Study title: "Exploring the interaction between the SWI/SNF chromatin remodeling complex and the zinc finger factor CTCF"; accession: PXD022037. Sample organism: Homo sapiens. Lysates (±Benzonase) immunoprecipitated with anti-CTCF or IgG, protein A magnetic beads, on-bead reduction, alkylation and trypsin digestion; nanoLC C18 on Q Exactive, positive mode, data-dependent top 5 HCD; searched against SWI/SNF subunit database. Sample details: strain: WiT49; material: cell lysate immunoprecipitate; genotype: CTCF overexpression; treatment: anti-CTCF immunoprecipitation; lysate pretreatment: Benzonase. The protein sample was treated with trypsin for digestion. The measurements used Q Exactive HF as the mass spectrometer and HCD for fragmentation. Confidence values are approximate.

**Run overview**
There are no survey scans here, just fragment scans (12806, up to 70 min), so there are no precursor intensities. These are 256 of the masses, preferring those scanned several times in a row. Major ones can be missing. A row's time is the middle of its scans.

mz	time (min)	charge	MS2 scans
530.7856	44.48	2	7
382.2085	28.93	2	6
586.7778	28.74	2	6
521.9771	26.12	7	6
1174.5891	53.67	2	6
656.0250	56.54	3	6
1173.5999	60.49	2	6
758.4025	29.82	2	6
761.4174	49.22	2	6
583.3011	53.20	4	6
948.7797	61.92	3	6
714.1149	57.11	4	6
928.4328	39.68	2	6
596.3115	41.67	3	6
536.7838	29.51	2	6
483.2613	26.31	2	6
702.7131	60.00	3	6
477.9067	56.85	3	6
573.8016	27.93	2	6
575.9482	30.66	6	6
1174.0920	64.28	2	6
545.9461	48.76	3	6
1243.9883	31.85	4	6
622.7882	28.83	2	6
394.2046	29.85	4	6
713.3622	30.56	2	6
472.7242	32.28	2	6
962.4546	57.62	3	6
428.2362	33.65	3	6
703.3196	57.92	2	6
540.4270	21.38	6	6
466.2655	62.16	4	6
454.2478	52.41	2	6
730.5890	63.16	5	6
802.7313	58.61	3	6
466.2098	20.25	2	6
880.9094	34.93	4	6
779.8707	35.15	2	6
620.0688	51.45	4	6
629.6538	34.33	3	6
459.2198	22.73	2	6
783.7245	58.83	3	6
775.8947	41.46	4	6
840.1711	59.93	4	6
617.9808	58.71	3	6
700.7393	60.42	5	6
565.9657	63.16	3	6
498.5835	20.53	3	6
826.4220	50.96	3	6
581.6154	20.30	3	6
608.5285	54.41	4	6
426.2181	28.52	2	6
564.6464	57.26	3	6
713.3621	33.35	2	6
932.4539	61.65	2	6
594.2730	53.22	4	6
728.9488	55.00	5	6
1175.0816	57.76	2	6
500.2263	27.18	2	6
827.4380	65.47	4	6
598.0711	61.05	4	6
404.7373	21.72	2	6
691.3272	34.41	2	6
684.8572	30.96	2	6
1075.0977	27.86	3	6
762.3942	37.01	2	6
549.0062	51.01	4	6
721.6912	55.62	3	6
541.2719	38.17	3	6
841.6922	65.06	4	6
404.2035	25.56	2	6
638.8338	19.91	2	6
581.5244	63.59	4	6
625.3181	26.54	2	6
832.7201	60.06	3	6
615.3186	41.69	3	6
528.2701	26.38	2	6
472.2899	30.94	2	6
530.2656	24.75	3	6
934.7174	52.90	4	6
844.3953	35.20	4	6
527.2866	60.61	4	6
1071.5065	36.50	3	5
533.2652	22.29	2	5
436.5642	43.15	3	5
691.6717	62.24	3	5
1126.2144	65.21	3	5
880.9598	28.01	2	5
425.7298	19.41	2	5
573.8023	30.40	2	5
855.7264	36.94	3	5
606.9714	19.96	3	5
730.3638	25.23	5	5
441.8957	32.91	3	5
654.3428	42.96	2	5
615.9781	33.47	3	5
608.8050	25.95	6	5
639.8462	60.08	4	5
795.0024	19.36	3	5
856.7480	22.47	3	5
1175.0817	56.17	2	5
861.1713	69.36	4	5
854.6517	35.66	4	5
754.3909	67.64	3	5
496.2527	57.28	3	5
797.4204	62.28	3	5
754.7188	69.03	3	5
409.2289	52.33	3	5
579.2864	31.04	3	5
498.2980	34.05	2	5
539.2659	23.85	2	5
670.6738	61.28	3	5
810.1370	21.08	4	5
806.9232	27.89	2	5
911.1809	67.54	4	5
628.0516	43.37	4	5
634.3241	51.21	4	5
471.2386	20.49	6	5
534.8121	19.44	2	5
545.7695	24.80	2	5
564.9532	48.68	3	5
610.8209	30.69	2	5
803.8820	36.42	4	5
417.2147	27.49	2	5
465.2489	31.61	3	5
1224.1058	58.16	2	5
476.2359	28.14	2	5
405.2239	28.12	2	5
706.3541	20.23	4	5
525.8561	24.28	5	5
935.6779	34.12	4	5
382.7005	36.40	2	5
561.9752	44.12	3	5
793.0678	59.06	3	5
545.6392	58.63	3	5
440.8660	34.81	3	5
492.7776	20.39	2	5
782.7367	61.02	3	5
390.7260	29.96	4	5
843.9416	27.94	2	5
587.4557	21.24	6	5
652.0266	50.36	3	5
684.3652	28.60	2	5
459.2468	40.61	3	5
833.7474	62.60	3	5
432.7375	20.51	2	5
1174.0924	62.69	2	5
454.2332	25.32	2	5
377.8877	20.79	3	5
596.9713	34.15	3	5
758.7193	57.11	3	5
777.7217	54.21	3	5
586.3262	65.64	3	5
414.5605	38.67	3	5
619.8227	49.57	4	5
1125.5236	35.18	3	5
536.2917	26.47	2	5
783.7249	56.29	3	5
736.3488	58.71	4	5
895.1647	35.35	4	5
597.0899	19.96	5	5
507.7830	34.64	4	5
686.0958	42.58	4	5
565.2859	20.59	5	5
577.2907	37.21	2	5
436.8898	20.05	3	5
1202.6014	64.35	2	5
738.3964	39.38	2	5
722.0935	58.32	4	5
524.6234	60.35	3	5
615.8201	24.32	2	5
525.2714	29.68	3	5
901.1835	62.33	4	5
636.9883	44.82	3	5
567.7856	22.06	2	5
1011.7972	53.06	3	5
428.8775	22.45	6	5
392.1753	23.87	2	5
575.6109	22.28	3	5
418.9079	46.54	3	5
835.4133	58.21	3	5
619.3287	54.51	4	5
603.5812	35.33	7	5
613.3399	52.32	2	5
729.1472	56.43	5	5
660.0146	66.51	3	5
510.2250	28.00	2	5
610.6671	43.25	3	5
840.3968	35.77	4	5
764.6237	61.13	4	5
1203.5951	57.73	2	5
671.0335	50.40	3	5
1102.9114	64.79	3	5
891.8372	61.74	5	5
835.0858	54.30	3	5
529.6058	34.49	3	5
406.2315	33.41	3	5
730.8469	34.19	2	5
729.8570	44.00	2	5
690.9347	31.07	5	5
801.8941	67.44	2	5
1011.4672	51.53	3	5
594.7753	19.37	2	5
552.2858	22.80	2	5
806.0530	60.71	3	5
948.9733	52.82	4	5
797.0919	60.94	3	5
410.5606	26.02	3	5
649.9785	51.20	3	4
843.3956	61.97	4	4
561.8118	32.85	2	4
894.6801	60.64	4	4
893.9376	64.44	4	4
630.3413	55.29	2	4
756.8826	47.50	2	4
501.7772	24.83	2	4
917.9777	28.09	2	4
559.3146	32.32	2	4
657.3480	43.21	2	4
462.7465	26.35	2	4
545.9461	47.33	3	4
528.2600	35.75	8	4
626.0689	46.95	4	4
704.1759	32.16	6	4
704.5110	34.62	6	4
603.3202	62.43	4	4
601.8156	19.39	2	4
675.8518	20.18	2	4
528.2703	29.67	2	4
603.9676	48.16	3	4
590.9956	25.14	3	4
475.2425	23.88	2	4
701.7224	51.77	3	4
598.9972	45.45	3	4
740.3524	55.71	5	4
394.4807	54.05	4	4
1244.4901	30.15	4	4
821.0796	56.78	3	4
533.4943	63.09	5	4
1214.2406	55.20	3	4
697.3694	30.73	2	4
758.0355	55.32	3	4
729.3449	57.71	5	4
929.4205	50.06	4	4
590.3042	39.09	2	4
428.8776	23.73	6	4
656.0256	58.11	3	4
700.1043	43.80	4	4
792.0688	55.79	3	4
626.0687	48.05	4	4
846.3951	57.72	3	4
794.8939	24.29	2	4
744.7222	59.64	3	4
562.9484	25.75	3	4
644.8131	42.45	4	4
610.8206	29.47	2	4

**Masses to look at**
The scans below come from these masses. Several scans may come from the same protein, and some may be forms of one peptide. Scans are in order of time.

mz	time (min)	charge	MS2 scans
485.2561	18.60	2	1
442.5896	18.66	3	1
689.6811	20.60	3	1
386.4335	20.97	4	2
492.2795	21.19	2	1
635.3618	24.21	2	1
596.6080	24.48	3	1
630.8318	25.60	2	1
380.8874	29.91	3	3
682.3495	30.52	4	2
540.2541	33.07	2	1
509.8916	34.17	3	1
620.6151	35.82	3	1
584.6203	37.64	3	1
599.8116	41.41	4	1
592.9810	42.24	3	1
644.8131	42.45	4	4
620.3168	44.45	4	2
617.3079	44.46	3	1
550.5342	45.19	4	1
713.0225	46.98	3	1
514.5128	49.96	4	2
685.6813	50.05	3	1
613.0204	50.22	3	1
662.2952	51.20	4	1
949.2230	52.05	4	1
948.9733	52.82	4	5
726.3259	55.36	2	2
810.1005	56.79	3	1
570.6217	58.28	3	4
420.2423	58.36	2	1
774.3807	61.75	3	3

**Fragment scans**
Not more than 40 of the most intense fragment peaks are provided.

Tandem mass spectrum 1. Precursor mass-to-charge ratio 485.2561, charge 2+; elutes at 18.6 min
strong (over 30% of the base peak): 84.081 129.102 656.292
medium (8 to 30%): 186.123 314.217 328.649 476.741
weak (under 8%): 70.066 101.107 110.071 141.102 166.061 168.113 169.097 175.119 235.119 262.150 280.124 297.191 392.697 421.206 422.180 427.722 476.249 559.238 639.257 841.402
Best candidate: KGKPHC(+57.02)SR [0.99]
Protein: Large ribosomal subunit protein eL6 (RPL6, Q02878)
What each peak is: 70.066 -> immonium P, 84.081 -> immonium K-NH3, 101.107 -> a1, 110.071 -> immonium H, 168.113 -> b2-H2O, 169.097 -> b2-NH3, 175.119 -> y1, 186.123 -> b2, 235.119 -> internal PH, 262.150 -> y2, 280.124 -> y4++, 297.191 -> b3-NH3, 314.217 -> b3, 328.649 -> y5++, 392.697 -> y6++, 421.206 -> y7++, 422.180 -> y3, 476.249 -> precursor-H2O++, 476.741 -> precursor-NH3++, 559.238 -> y4, 656.292 -> y5, 841.402 -> y7

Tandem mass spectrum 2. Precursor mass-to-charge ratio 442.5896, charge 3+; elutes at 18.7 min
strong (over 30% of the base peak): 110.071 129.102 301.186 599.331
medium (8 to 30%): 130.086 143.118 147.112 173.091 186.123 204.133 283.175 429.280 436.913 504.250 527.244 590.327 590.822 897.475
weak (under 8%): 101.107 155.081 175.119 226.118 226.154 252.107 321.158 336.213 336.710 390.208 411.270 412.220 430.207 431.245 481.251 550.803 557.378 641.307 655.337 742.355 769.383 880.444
Best candidate: no confident match

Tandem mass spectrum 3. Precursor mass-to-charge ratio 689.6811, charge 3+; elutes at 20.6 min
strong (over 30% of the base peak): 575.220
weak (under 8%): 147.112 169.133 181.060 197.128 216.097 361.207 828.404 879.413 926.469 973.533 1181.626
Best candidate: SQPVTC(+57.02)NVAHPATNTKVDK [0.90]
What each peak is: 147.112 -> y1, 216.097 -> b2, 361.207 -> y3, 828.404 -> y15++, 926.469 -> y17++, 973.533 -> y9, 1181.626 -> y11

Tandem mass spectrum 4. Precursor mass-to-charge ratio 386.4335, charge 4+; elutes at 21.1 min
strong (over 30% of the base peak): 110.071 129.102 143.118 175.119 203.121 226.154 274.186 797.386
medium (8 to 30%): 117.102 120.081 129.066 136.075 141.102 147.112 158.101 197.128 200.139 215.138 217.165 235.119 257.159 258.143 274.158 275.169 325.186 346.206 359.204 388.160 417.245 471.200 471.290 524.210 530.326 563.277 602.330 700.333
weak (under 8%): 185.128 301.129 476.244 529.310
Best candidate: MVQSYHPHSSDVR [0.99]
Protein: WD repeat-containing protein 47 (WDR47, O94967)
What each peak is: 110.071 -> immonium H, 136.075 -> immonium Y, 175.119 -> y1, 203.121 -> a2, 257.159 -> y2-NH3, 274.186 -> y2, 388.160 -> internal SYH, 476.244 -> y4, 524.210 -> internal PHSSD, 563.277 -> y5, 700.333 -> y6, 797.386 -> y7

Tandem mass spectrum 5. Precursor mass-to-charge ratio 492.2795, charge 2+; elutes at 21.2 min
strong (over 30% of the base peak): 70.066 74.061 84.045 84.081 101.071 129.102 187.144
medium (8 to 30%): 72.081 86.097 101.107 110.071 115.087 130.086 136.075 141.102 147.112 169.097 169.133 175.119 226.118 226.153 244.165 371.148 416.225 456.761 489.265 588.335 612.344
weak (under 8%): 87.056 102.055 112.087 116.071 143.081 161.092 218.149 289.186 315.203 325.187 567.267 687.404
Best candidate: APQVVAEAAK [0.99]
Protein: H/ACA ribonucleoprotein complex subunit DKC1 (DKC1, O60832)
What each peak is: 70.066 -> immonium P, 72.081 -> immonium V, 84.045 -> immonium E-H2O, 84.081 -> immonium K-NH3, 101.071 -> immonium Q, 101.107 -> immonium K, 102.055 -> immonium E, 129.102 -> y1-H2O, 130.086 -> y1-NH3, 141.102 -> a2, 147.112 -> y1, 169.097 -> b2, 218.149 -> y2, 289.186 -> y3, 325.187 -> internal PQV, 456.761 -> y9++, 489.265 -> y5, 588.335 -> y6, 687.404 -> y7

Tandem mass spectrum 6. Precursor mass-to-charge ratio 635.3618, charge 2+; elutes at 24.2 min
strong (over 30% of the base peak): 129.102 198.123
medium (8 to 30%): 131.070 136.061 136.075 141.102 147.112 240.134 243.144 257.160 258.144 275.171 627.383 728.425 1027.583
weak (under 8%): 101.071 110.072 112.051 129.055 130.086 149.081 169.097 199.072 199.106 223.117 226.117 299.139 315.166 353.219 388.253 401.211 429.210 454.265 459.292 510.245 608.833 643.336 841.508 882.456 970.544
Best candidate: (+57.02)-GKGEITPAAIQK [0.50] / GK(+57.02)GEITPAAIQK [0.20] / anything else [0.30]
The doubt is over which residue is modified.
Protein: Protein SSXT (SS18, Q15532), if the peptide is right
What each peak is (best match): 101.071 -> immonium Q, 129.102 -> y1-H2O, 130.086 -> y1-NH3, 147.112 -> y1, 226.117 -> b2-NH3, 240.134 -> internal PAA, 243.144 -> b2, 257.160 -> y2-H2O, 258.144 -> y2-NH3, 275.171 -> y2, 315.166 -> internal KGE, 353.219 -> internal PAAI, 388.253 -> y3, 401.211 -> a4, 429.210 -> b4, 459.292 -> y4, 627.383 -> y6, 643.336 -> b6, 728.425 -> y7, 841.508 -> y8, 882.456 -> b9, 970.544 -> y9, 1027.583 -> y10

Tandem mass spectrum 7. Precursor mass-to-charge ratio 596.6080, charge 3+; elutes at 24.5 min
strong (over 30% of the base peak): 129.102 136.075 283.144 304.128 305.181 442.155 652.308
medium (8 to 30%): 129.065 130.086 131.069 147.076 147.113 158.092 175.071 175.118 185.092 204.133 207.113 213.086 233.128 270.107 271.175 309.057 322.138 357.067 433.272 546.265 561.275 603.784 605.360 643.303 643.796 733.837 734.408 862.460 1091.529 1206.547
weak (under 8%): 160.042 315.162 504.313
Best candidate: SSFYPDGGDQETAKTGK [0.99]
Protein: Bcl-2-associated transcription factor 1 (BCLAF1, Q9NYF8)
What each peak is: 129.102 -> y1-H2O, 130.086 -> y1-NH3, 136.075 -> immonium Y, 147.076 -> a2, 147.113 -> y1, 175.071 -> b2, 185.092 -> internal PD-CO, 204.133 -> y2, 213.086 -> internal PD, 270.107 -> internal PDG, 304.128 -> b3-H2O, 305.181 -> y3, 322.138 -> b3, 433.272 -> y4, 442.155 -> internal PDGGD, 504.313 -> y5, 546.265 -> y11++, 603.784 -> y12++, 605.360 -> y6, 643.303 -> y13-H2O++, 643.796 -> y13-NH3++, 652.308 -> y13++, 733.837 -> y14++, 734.408 -> y7, 862.460 -> y8, 1091.529 -> y11, 1206.547 -> y12

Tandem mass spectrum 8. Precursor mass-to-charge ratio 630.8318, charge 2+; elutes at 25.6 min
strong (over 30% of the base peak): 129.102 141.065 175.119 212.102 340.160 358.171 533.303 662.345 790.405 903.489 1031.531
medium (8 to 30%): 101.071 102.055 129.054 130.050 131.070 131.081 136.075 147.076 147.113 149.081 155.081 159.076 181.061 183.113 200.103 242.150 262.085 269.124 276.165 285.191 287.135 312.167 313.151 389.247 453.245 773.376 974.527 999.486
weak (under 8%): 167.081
Best candidate: GTAGAIQEGSITR [0.99]
Protein: Nuclear receptor corepressor 1 (NCOR1, O75376)
What each peak is: 101.071 -> immonium Q, 102.055 -> immonium E, 131.081 -> a2, 141.065 -> b2-H2O, 159.076 -> b2, 175.119 -> y1, 200.103 -> internal AGA, 212.102 -> b3-H2O, 242.150 -> internal IQ, 269.124 -> b4-H2O, 276.165 -> y2, 287.135 -> b4, 340.160 -> b5-H2O, 358.171 -> b5, 389.247 -> y3, 453.245 -> b6-H2O, 533.303 -> y5, 662.345 -> y6, 773.376 -> y7-NH3, 790.405 -> y7, 903.489 -> y8, 974.527 -> y9

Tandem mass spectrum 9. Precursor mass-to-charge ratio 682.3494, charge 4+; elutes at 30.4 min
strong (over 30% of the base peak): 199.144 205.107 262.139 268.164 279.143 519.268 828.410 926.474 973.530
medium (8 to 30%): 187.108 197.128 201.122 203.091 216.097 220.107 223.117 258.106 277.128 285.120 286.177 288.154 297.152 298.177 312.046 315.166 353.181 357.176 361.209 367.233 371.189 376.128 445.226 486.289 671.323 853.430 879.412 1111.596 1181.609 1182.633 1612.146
Against scan 3, this peptide measures about 659.35 Da heavier. Recurring here: that scan's y3, y9, y11, y15++ and y17++.
Best candidate: VVSVTSSSQPVTC(+57.02)NVAHPATNTKVDK [0.90]
What each peak is: 187.108 -> internal VS, 197.128 -> internal PV, 199.144 -> b2, 201.122 -> internal VT, 216.097 -> internal SQ, 262.139 -> y2, 268.164 -> b3-H2O, 286.177 -> b3, 288.154 -> internal SVT, 298.177 -> internal PVT, 361.209 -> y3, 367.233 -> b4-H2O, 376.128 -> internal TC(+57.02)N, 486.289 -> b5, 828.410 -> y15++, 926.474 -> y17++, 973.530 -> y9, 1181.609 -> y11

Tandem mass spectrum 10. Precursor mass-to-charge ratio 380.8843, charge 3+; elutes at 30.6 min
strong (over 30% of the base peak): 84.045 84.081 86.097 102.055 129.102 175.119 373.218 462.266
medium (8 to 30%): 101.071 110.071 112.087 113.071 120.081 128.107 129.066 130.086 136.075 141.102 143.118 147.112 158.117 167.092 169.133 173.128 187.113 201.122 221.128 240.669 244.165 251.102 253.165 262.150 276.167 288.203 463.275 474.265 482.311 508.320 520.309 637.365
Best candidate: (+57.02)-LQGTLPVEAR [0.25] / TNRPPLSLSR [0.05] / ISNLRSEPPK [0.05] / anything else [0.65]
More than one sequence is compatible with the scan.
Protein: Complement C5 (C5, P01031), if the peptide is right
What each peak is (best match): 84.045 -> immonium E-H2O, 86.097 -> immonium L/I, 101.071 -> immonium Q, 102.055 -> immonium E, 112.087 -> immonium R-NH3, 143.118 -> a1, 175.119 -> y1, 474.265 -> y4

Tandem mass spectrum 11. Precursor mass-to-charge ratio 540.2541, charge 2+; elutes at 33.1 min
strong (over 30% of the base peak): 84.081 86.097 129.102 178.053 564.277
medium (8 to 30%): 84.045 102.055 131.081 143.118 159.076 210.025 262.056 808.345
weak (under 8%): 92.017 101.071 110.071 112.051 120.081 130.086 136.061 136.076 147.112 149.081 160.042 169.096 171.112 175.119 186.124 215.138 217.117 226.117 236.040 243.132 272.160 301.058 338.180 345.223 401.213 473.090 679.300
Best candidate: TGLEDPERY [0.99]
Protein: Myosin-10 (MYH10, P35580)
What each peak is: 84.045 -> immonium E-H2O, 86.097 -> immonium L/I, 102.055 -> immonium E, 131.081 -> a2, 136.076 -> immonium Y, 143.118 -> internal GL-CO, 159.076 -> b2, 171.112 -> internal GL, 215.138 -> internal LE-CO, 243.132 -> internal LE, 272.160 -> b3, 338.180 -> y2, 564.277 -> y4, 679.300 -> y5, 808.345 -> y6

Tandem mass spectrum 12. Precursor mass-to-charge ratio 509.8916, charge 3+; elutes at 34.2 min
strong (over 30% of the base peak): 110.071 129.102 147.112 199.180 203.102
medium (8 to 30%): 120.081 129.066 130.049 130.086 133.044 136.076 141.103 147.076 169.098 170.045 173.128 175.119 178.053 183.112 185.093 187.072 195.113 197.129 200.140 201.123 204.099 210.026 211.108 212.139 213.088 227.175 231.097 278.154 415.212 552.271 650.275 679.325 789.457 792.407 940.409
Best candidate: (+42.01)-SVTEEDLC(+57.02)HHMK [0.99]
Protein: Kinesin-like protein KIF18A (KIF18A, Q8NI77)
What each peak is: 110.071 -> immonium H, 129.102 -> y1-H2O, 130.049 -> b1, 130.086 -> y1-NH3, 133.044 -> immonium C(cam), 147.112 -> y1, 201.123 -> a2, 211.108 -> b2-H2O, 278.154 -> y2, 415.212 -> y3, 552.271 -> y4, 650.275 -> y10++, 940.409 -> y7

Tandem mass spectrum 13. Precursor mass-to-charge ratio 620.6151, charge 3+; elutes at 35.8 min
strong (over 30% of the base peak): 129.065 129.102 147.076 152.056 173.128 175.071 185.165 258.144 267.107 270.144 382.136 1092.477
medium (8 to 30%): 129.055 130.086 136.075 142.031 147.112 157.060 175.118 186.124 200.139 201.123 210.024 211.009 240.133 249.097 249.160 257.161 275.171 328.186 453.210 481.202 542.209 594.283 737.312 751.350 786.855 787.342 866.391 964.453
Best candidate: SSLVDEHPEDAEFEQK [0.99]
Protein: Pericentriolar material 1 protein (PCM1, Q15154)
What each peak is: 129.102 -> y1-H2O, 130.086 -> y1-NH3, 147.076 -> a2, 147.112 -> y1, 157.060 -> b2-H2O, 173.128 -> internal SL-CO, 175.071 -> b2, 201.123 -> internal SL, 249.097 -> internal EH-H2O, 257.161 -> y2-H2O, 258.144 -> y2-NH3, 267.107 -> internal EH, 270.144 -> b3-H2O, 275.171 -> y2, 328.186 -> internal LVD, 382.136 -> internal DEH, 481.202 -> internal VDEH, 542.209 -> internal PEDAE, 737.312 -> y12++, 751.350 -> y6, 786.855 -> y13++, 866.391 -> y7, 1092.477 -> y9

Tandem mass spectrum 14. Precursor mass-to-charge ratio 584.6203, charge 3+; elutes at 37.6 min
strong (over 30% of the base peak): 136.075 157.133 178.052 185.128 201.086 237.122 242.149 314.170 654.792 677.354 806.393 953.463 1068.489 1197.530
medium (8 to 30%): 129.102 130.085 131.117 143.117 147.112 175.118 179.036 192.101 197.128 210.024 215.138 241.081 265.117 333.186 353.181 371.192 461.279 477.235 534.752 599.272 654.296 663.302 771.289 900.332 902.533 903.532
Best candidate: IAELQEDFESEKASR [0.99]
Protein: Myosin-10 (MYH10, P35580)
What each peak is: 157.133 -> a2, 175.118 -> y1, 185.128 -> b2, 201.086 -> internal AE, 242.149 -> internal LQ, 314.170 -> b3, 333.186 -> y3, 353.181 -> internal ELQ-H2O, 371.192 -> internal ELQ, 461.279 -> y4, 477.235 -> y8++, 534.752 -> y9++, 599.272 -> y10++, 654.296 -> y11-H2O++, 663.302 -> y11++, 677.354 -> y6, 806.393 -> y7, 953.463 -> y8, 1068.489 -> y9, 1197.530 -> y10

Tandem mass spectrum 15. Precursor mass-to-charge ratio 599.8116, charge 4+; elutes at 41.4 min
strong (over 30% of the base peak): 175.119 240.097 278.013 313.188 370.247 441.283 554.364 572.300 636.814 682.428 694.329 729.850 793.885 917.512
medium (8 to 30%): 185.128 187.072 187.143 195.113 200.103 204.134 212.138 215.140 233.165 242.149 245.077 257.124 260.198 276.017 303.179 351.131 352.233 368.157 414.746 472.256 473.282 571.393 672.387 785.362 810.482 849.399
Best candidate: KIQALQQQADEAEDRAQGLQR [0.99]
Protein: Tropomyosin alpha-4 chain (TPM4, P67936)
What each peak is: 175.119 -> y1, 185.128 -> internal AL, 187.072 -> internal AD, 200.103 -> internal QA, 212.138 -> b4-H2O++, 242.149 -> internal IQ, 245.077 -> internal DE, 257.124 -> internal QQ, 303.179 -> y2, 313.188 -> internal IQA, 352.233 -> b3-H2O, 370.247 -> b3, 414.746 -> y7++, 441.283 -> b4, 472.256 -> y8++, 473.282 -> y4, 554.364 -> b5, 572.300 -> y10++, 636.814 -> y11++, 672.387 -> y6, 682.428 -> b6, 694.329 -> y12++, 729.850 -> y13++, 785.362 -> y14-NH3++, 793.885 -> y14++, 810.482 -> b7, 849.399 -> y15-NH3++

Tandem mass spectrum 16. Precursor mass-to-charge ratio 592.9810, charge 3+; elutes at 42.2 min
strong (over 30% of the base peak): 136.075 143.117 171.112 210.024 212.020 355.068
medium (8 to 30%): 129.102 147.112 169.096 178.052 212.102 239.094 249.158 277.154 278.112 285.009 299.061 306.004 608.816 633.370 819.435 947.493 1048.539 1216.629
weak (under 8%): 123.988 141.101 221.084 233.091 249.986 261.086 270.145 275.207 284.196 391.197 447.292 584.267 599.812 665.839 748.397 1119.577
Best candidate: AVIYNPATQADWTAKK [0.99]
Protein: Myosin-10 (MYH10, P35580)
What each peak is: 129.102 -> y1-H2O, 136.075 -> immonium Y, 143.117 -> a2, 147.112 -> y1, 171.112 -> b2, 270.145 -> internal PAT, 275.207 -> y2, 284.196 -> b3, 391.197 -> internal IYN, 447.292 -> y4, 584.267 -> internal PATQAD, 599.812 -> y11-H2O++, 608.816 -> y11++, 633.370 -> y5, 665.839 -> y12++, 748.397 -> y6, 819.435 -> y7, 947.493 -> y8, 1048.539 -> y9, 1119.577 -> y10, 1216.629 -> y11

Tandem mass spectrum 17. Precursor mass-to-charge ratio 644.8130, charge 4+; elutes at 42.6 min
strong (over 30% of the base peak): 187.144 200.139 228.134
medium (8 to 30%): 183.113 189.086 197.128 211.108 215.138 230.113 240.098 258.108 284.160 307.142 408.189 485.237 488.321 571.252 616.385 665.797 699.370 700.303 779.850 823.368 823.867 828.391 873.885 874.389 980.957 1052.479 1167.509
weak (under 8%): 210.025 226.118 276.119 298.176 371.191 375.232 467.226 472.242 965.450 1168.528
Best candidate: NLSSTLTLTSTQYNSHKEYTC(+57.02)K [0.99]
What each peak is: 187.144 -> internal TL-CO, 189.086 -> internal ST, 197.128 -> internal TL-H2O, 200.139 -> a2, 211.108 -> b2-NH3, 215.138 -> internal TL, 228.134 -> b2, 230.113 -> internal TQ, 258.108 -> internal SST-H2O, 276.119 -> internal SST, 307.142 -> y2, 408.189 -> y3, 485.237 -> b5-H2O, 571.252 -> y4, 699.370 -> b7-H2O, 700.303 -> y5, 779.850 -> y12++, 823.368 -> y13++, 823.867 -> y13++ 13C, 828.391 -> y6, 873.885 -> y14++, 874.389 -> y14++ 13C, 965.450 -> y7, 980.957 -> y16++, 1052.479 -> y8

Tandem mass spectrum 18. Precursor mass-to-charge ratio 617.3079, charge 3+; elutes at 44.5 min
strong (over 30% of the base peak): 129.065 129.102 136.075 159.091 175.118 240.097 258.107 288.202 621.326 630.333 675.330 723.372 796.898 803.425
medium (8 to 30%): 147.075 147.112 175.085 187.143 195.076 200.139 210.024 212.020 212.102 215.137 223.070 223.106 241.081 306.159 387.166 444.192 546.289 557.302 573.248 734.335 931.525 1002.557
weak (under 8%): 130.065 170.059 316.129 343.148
Best candidate: EQFWEQAKKEEELR [0.99]
Protein: Drebrin (DBN1, Q16643)
What each peak is: 159.091 -> immonium W, 175.118 -> y1, 200.139 -> internal AK, 240.097 -> b2-H2O, 241.081 -> b2-NH3, 258.107 -> b2, 288.202 -> y2, 316.129 -> internal WE, 387.166 -> b3-H2O, 546.289 -> y4, 557.302 -> y9-NH3++, 573.248 -> b4-H2O, 621.326 -> y10-H2O++, 630.333 -> y10++, 675.330 -> y5, 723.372 -> y11++, 796.898 -> y12++, 803.425 -> y6, 931.525 -> y7, 1002.557 -> y8

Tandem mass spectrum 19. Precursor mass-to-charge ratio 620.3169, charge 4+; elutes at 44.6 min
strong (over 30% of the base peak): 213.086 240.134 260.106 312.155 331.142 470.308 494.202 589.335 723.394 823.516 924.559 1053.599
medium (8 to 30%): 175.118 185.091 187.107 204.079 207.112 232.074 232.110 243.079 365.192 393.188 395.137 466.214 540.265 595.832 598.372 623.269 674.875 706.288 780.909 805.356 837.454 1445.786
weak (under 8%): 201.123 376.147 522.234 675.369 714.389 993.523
Best candidate: VC(+57.02)AYPDVIDPSAHETPKQPVVR [0.99]
Protein: WD repeat-containing protein 47 (WDR47, O94967)
What each peak is: 175.118 -> y1, 185.091 -> internal PS, 204.079 -> internal C(+57.02)A-CO, 213.086 -> internal PD, 232.074 -> internal C(+57.02)A, 232.110 -> a2, 260.106 -> b2, 312.155 -> internal PDV, 331.142 -> b3, 376.147 -> internal YPD, 393.188 -> internal PSAH, 395.137 -> internal C(+57.02)AY, 466.214 -> a4, 470.308 -> y4, 494.202 -> b4, 522.234 -> internal PSAHE, 540.265 -> internal PDVID, 595.832 -> y10++, 598.372 -> y5, 674.875 -> y12++, 706.288 -> b6, 714.389 -> y13-H2O++, 723.394 -> y13++, 780.909 -> y14++, 805.356 -> b7, 823.516 -> y7, 837.454 -> y15++, 924.559 -> y8, 1053.599 -> y9, 1445.786 -> y13

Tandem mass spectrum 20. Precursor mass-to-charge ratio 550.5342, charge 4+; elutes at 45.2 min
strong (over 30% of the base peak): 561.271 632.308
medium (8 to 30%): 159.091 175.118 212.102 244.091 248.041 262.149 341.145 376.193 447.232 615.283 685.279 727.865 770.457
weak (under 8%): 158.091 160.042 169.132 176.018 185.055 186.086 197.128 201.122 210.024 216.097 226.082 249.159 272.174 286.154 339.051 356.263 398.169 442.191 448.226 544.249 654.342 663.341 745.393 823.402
Best candidate: KKVWLDPNETNEIANANSR [0.99]
Protein: Large ribosomal subunit protein eL19 (RPL19, P84098)
What each peak is: 158.091 -> y1-NH3, 159.091 -> immonium W, 175.118 -> y1, 186.086 -> internal AN, 212.102 -> internal PN, 216.097 -> internal TN, 226.082 -> internal NE-H2O, 244.091 -> internal NE, 262.149 -> y2, 286.154 -> internal VW, 341.145 -> internal PNE, 356.263 -> b3, 376.193 -> y3, 442.191 -> internal PNET, 447.232 -> y4, 544.249 -> y5-NH3, 561.271 -> y5, 615.283 -> y6-NH3, 632.308 -> y6, 654.342 -> b11-H2O++, 663.341 -> b11++, 685.279 -> internal PNETNE, 727.865 -> b12++, 745.393 -> y7, 770.457 -> b6

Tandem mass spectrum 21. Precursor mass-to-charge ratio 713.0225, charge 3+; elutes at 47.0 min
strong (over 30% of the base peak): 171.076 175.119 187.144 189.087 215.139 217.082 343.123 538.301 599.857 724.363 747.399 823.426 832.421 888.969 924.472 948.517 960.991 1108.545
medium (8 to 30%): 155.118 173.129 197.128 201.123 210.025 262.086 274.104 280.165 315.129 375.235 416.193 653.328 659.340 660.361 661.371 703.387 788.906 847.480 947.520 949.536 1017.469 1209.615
Best candidate: TDGSISGDRQPVTVADYISR [0.99]
Protein: RNA-binding protein FXR2 (FXR2, P51116)
What each peak is: 173.129 -> internal SI-CO, 175.119 -> y1, 189.087 -> a2, 197.128 -> internal PV, 201.123 -> internal SI, 217.082 -> b2, 274.104 -> b3, 343.123 -> b4-H2O, 375.235 -> y3, 538.301 -> y4, 653.328 -> y5, 724.363 -> y6, 788.906 -> y14++, 823.426 -> y7, 832.421 -> y15++, 888.969 -> y16++, 924.472 -> y8, 960.991 -> y18++, 1017.469 -> b10

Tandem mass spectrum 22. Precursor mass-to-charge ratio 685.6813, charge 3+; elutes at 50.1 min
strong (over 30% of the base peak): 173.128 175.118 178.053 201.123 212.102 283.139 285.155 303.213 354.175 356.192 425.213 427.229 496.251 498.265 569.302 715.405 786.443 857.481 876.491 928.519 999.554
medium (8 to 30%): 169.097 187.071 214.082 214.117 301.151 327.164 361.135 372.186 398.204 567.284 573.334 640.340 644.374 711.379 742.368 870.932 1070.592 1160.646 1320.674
Best candidate: SLNPALDGLTC(+57.02)GLTSHDKR [0.90]
Protein: WD repeat-containing protein 47 (WDR47, O94967)
What each peak is: 173.128 -> a2, 175.118 -> y1, 201.123 -> b2, 303.213 -> y2, 870.932 -> y16++

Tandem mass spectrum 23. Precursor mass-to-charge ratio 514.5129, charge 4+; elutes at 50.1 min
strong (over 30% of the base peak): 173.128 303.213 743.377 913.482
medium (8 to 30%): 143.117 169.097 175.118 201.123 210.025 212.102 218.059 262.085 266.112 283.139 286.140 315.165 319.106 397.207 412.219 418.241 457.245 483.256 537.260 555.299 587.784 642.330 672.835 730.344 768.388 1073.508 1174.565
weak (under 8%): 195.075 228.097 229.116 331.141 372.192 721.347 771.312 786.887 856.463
The same neutral mass as scan 22, in a different charge state and at about the same time. Shared peaks include that scan's b2, y1 and y2.
Best candidate: SLNPALDGLTC(+57.02)GLTSHDKR [0.99]
Protein: WD repeat-containing protein 47 (WDR47, O94967)
What each peak is: 169.097 -> internal PA, 173.128 -> a2, 175.118 -> y1, 201.123 -> b2, 212.102 -> internal NP, 218.059 -> internal C(+57.02)G, 229.116 -> internal LD, 262.085 -> internal TC(+57.02), 283.139 -> internal NPA, 286.140 -> internal LDG, 303.213 -> y2, 315.165 -> b3, 319.106 -> internal TC(+57.02)G, 331.141 -> internal C(+57.02)GL, 372.192 -> y6++, 397.207 -> internal PALD, 412.219 -> b4, 418.241 -> y3, 457.245 -> y8++, 483.256 -> b5, 537.260 -> y9++, 555.299 -> y4, 587.784 -> y10++, 642.330 -> y5, 672.835 -> y12++, 721.347 -> y13-H2O++, 730.344 -> y13++, 743.377 -> y6, 768.388 -> b8, 786.887 -> y14++, 856.463 -> y7, 913.482 -> y8, 1073.508 -> y9, 1174.565 -> y10

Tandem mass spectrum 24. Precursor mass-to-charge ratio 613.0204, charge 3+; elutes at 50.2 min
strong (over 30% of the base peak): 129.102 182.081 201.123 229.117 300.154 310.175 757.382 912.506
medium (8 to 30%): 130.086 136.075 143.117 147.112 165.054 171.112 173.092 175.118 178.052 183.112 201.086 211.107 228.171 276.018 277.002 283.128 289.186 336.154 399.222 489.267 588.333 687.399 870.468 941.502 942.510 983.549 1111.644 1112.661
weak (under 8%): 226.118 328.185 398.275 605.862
Relative to scan 5, this peptide measures about 853.49 Da heavier. Shared peaks include scan 5's y1, y3, y5, y6 and y7.
Best candidate: EVVAEVVKAPQVVAEAAK [0.99]
Protein: H/ACA ribonucleoprotein complex subunit DKC1 (DKC1, O60832)
What each peak is: 129.102 -> y1-H2O, 130.086 -> y1-NH3, 143.117 -> internal VA-CO, 147.112 -> y1, 171.112 -> internal VA, 173.092 -> internal AE-CO, 201.086 -> internal AE, 201.123 -> a2, 211.107 -> b2-H2O, 226.118 -> internal PQ, 228.171 -> internal VK, 229.117 -> b2, 289.186 -> y3, 300.154 -> internal VAE, 310.175 -> b3-H2O, 328.185 -> b3, 398.275 -> internal VVKA, 399.222 -> b4, 489.267 -> y5, 588.333 -> y6, 605.862 -> y12++, 687.399 -> y7, 912.506 -> y9, 983.549 -> y10, 1111.644 -> y11

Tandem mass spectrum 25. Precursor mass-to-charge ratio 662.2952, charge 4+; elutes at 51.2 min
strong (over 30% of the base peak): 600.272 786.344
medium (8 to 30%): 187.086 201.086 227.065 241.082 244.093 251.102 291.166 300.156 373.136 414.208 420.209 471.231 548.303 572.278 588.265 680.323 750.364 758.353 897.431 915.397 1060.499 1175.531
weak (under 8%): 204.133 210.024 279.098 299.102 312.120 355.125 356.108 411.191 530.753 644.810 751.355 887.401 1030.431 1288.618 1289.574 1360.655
Best candidate: GRAEGEWEDQEALDYFSDKESGK [0.99]
Protein: Bcl-2-associated transcription factor 1 (BCLAF1, Q9NYF8)
What each peak is: 201.086 -> internal AE, 204.133 -> y2, 244.093 -> internal DQ, 251.102 -> internal DY-CO, 279.098 -> internal DY, 291.166 -> y3, 300.156 -> internal ALD, 355.125 -> internal EDQ-H2O, 373.136 -> internal EDQ, 414.208 -> b4, 420.209 -> y4, 471.231 -> b5, 530.753 -> y9++, 548.303 -> y5, 572.278 -> a6, 588.265 -> y10++, 600.272 -> b6, 644.810 -> y11++, 680.323 -> y12++, 750.364 -> y7, 758.353 -> a7, 786.344 -> b7, 887.401 -> a8, 897.431 -> y8, 915.397 -> b8, 1030.431 -> b9, 1060.499 -> y9, 1175.531 -> y10, 1288.618 -> y11

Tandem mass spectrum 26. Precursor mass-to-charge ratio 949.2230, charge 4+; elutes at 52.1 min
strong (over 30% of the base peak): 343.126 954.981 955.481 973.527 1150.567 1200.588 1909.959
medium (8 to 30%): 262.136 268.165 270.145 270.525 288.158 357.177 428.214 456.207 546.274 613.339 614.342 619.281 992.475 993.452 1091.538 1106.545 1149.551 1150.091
Best candidate: no peptide assigned

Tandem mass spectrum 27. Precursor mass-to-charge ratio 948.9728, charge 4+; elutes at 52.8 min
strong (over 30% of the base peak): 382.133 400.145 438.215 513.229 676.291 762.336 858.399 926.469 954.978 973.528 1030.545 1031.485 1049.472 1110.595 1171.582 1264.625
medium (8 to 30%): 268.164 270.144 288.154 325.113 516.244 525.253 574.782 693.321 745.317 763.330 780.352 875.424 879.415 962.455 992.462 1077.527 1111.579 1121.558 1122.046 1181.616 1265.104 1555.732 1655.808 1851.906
Best candidate: unidentified

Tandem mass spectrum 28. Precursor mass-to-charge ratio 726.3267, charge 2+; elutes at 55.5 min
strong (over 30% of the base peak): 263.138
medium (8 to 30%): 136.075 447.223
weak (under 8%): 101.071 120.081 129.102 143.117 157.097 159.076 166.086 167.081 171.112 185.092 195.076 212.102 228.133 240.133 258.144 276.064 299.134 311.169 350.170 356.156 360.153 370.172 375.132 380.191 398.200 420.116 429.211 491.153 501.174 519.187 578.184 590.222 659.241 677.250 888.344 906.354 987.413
Best candidate: VASASAGSC(+57.02)DVPSPF [0.99]
Protein: Drebrin (DBN1, Q16643)
What each peak is: 120.081 -> immonium F, 143.117 -> a2, 157.097 -> internal PS-CO, 159.076 -> internal AS, 166.086 -> y1, 167.081 -> internal PS-H2O, 171.112 -> b2, 185.092 -> internal PS, 240.133 -> b3-H2O, 258.144 -> b3, 263.138 -> y2, 276.064 -> internal C(+57.02)D, 311.169 -> b4-H2O, 350.170 -> y3, 375.132 -> internal C(+57.02)DV, 398.200 -> b5-H2O, 420.116 -> internal GSC(+57.02)D, 429.211 -> y4-H2O, 447.223 -> y4, 888.344 -> b10-H2O, 906.354 -> b10, 987.413 -> b11-H2O

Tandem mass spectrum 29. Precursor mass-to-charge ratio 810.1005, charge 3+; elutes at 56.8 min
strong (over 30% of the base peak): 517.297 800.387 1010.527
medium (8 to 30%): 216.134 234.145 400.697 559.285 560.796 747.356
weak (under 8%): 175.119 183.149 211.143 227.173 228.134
Best candidate: SKPDPEVGPLLGVQPLPGSPTADR at M+1 [0.60] / anything else [0.40]
Protein: Zinc finger and BTB domain-containing protein 3 (ZBTB3, Q9H5J0), if the peptide is right
What each peak is: 175.119 -> y1, 183.149 -> internal PL-CO, 211.143 -> internal PL, 216.134 -> b2, 227.173 -> internal LL, 228.134 -> internal VQ, 400.697 -> y8++, 559.285 -> y5, 560.796 -> y11-H2O++, 800.387 -> y8, 1010.527 -> y10

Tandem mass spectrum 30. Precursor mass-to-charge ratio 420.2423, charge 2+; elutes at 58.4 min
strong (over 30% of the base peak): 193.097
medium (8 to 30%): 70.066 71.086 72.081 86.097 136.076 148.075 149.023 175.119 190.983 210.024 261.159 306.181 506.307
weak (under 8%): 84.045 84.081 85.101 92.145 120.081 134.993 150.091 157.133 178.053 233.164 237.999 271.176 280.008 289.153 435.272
Best candidate: unidentified

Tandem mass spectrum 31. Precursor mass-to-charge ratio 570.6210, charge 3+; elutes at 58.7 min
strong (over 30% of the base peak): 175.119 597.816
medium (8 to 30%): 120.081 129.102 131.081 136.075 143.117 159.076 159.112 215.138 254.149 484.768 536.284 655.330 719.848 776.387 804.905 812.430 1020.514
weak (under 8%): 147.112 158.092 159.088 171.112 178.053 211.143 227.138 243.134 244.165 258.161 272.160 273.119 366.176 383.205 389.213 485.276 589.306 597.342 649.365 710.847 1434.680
Best candidate: TGLEDPERYLFVDR [0.99]
Protein: Myosin-10 (MYH10, P35580)
What each peak is: 120.081 -> immonium F, 131.081 -> a2, 136.075 -> immonium Y, 143.117 -> internal GL-CO, 158.092 -> y1-NH3, 159.076 -> b2, 171.112 -> internal GL, 175.119 -> y1, 215.138 -> internal LE-CO, 243.134 -> internal LE, 244.165 -> a3, 254.149 -> b3-H2O, 272.160 -> b3, 273.119 -> y2-NH3, 383.205 -> internal PER, 389.213 -> y3, 484.768 -> y7++, 536.284 -> y4, 589.306 -> y9-NH3++, 597.816 -> y9++, 649.365 -> y5, 655.330 -> y10++, 719.848 -> y11++, 776.387 -> y12++, 804.905 -> y13++, 812.430 -> y6

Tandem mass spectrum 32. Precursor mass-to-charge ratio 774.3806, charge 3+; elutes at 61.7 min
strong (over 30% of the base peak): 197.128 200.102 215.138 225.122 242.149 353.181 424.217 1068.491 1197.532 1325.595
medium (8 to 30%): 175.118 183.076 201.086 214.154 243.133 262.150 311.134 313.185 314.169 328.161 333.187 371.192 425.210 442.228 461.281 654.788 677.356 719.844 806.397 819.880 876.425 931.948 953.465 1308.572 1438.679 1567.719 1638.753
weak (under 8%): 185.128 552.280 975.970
Relative to scan 14, the neutral mass is about 569.28 Da heavier. The peaks in common include that scan's y1, y3, y4, y6, y7, y8, y9 and y10.
Best candidate: ELQAQIAELQEDFESEKASR [0.99]
Protein: Myosin-10 (MYH10, P35580)
What each peak is: 175.118 -> y1, 183.076 -> internal AE-H2O, 185.128 -> internal IA, 200.102 -> internal QA, 201.086 -> internal AE, 214.154 -> internal LQ-CO, 215.138 -> a2, 225.122 -> b2-H2O, 242.149 -> internal LQ, 243.133 -> b2, 262.150 -> y2, 313.185 -> internal LQA, 314.169 -> internal IAE, 328.161 -> internal QAQ, 333.187 -> y3, 353.181 -> b3-H2O, 371.192 -> b3, 424.217 -> b4-H2O, 442.228 -> b4, 461.281 -> y4, 552.280 -> b5-H2O, 654.788 -> y11-NH3++, 677.356 -> y6, 719.844 -> y12++, 806.397 -> y7, 819.880 -> y14++, 876.425 -> y15++, 953.465 -> y8, 975.970 -> y17++, 1068.491 -> y9, 1197.532 -> y10, 1308.572 -> y11-NH3, 1325.595 -> y11, 1438.679 -> y12, 1567.719 -> y13, 1638.753 -> y14

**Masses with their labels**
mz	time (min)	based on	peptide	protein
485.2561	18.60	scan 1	KGKPHC(+57.02)SR	RPL6
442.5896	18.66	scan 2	unknown	-
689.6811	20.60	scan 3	SQPVTC(+57.02)NVAHPATNTKVDK	-
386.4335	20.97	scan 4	MVQSYHPHSSDVR	WDR47
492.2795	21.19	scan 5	APQVVAEAAK	DKC1
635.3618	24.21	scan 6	(+57.02)-GKGEITPAAIQK (only a guess)	SS18, if the peptide is right
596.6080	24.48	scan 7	SSFYPDGGDQETAKTGK	BCLAF1
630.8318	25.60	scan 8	GTAGAIQEGSITR	NCOR1
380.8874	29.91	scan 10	(+57.02)-LQGTLPVEAR (only a guess)	C5, if the peptide is right
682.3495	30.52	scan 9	VVSVTSSSQPVTC(+57.02)NVAHPATNTKVDK	-
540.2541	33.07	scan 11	TGLEDPERY	MYH10
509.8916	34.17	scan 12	(+42.01)-SVTEEDLC(+57.02)HHMK	KIF18A
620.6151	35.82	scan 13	SSLVDEHPEDAEFEQK	PCM1
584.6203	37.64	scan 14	IAELQEDFESEKASR	MYH10
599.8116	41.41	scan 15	KIQALQQQADEAEDRAQGLQR	TPM4
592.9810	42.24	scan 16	AVIYNPATQADWTAKK	MYH10
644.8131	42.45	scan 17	NLSSTLTLTSTQYNSHKEYTC(+57.02)K	-
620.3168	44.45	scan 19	VC(+57.02)AYPDVIDPSAHETPKQPVVR	WDR47
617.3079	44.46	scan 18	EQFWEQAKKEEELR	DBN1
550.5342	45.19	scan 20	KKVWLDPNETNEIANANSR	RPL19
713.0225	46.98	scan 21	TDGSISGDRQPVTVADYISR	FXR2
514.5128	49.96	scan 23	SLNPALDGLTC(+57.02)GLTSHDKR	WDR47
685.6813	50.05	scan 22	SLNPALDGLTC(+57.02)GLTSHDKR	WDR47
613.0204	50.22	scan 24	EVVAEVVKAPQVVAEAAK	DKC1
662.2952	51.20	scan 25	GRAEGEWEDQEALDYFSDKESGK	BCLAF1
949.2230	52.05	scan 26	unknown	-
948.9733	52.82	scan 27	unknown	-
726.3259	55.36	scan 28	VASASAGSC(+57.02)DVPSPF	DBN1
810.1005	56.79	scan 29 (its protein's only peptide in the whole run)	SKPDPEVGPLLGVQPLPGSPTADR at M+1 (uncertain)	ZBTB3, if the peptide is right (rests on one peptide)
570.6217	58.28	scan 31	TGLEDPERYLFVDR	MYH10
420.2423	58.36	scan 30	unknown	-
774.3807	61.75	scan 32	ELQAQIAELQEDFESEKASR	MYH10

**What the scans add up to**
- Scans 4, 19, 22 and 23: 3 peptides of WD repeat-containing protein 47 (WDR47, O94967). These scans cover residues 312-330, 632-653 and 834-846 of its 919 residues.
- Scans 5 and 24: 2 peptides of H/ACA ribonucleoprotein complex subunit DKC1 (DKC1, O60832). These scans cover residues 426-443 of its 514 residues.
- Scans 7 and 25: 2 peptides of Bcl-2-associated transcription factor 1 (BCLAF1, Q9NYF8). These scans cover residues 319-335 and 369-391 of its 920 residues.
- Scans 11, 14, 16, 31 and 32: 5 peptides of Myosin-10 (MYH10, P35580). These scans cover residues 5-34 and 1115-1134 of its 1976 residues.
- Scans 18 and 28: 2 peptides of Drebrin (DBN1, Q16643). These scans cover residues 178-191 and 300-314 of its 649 residues.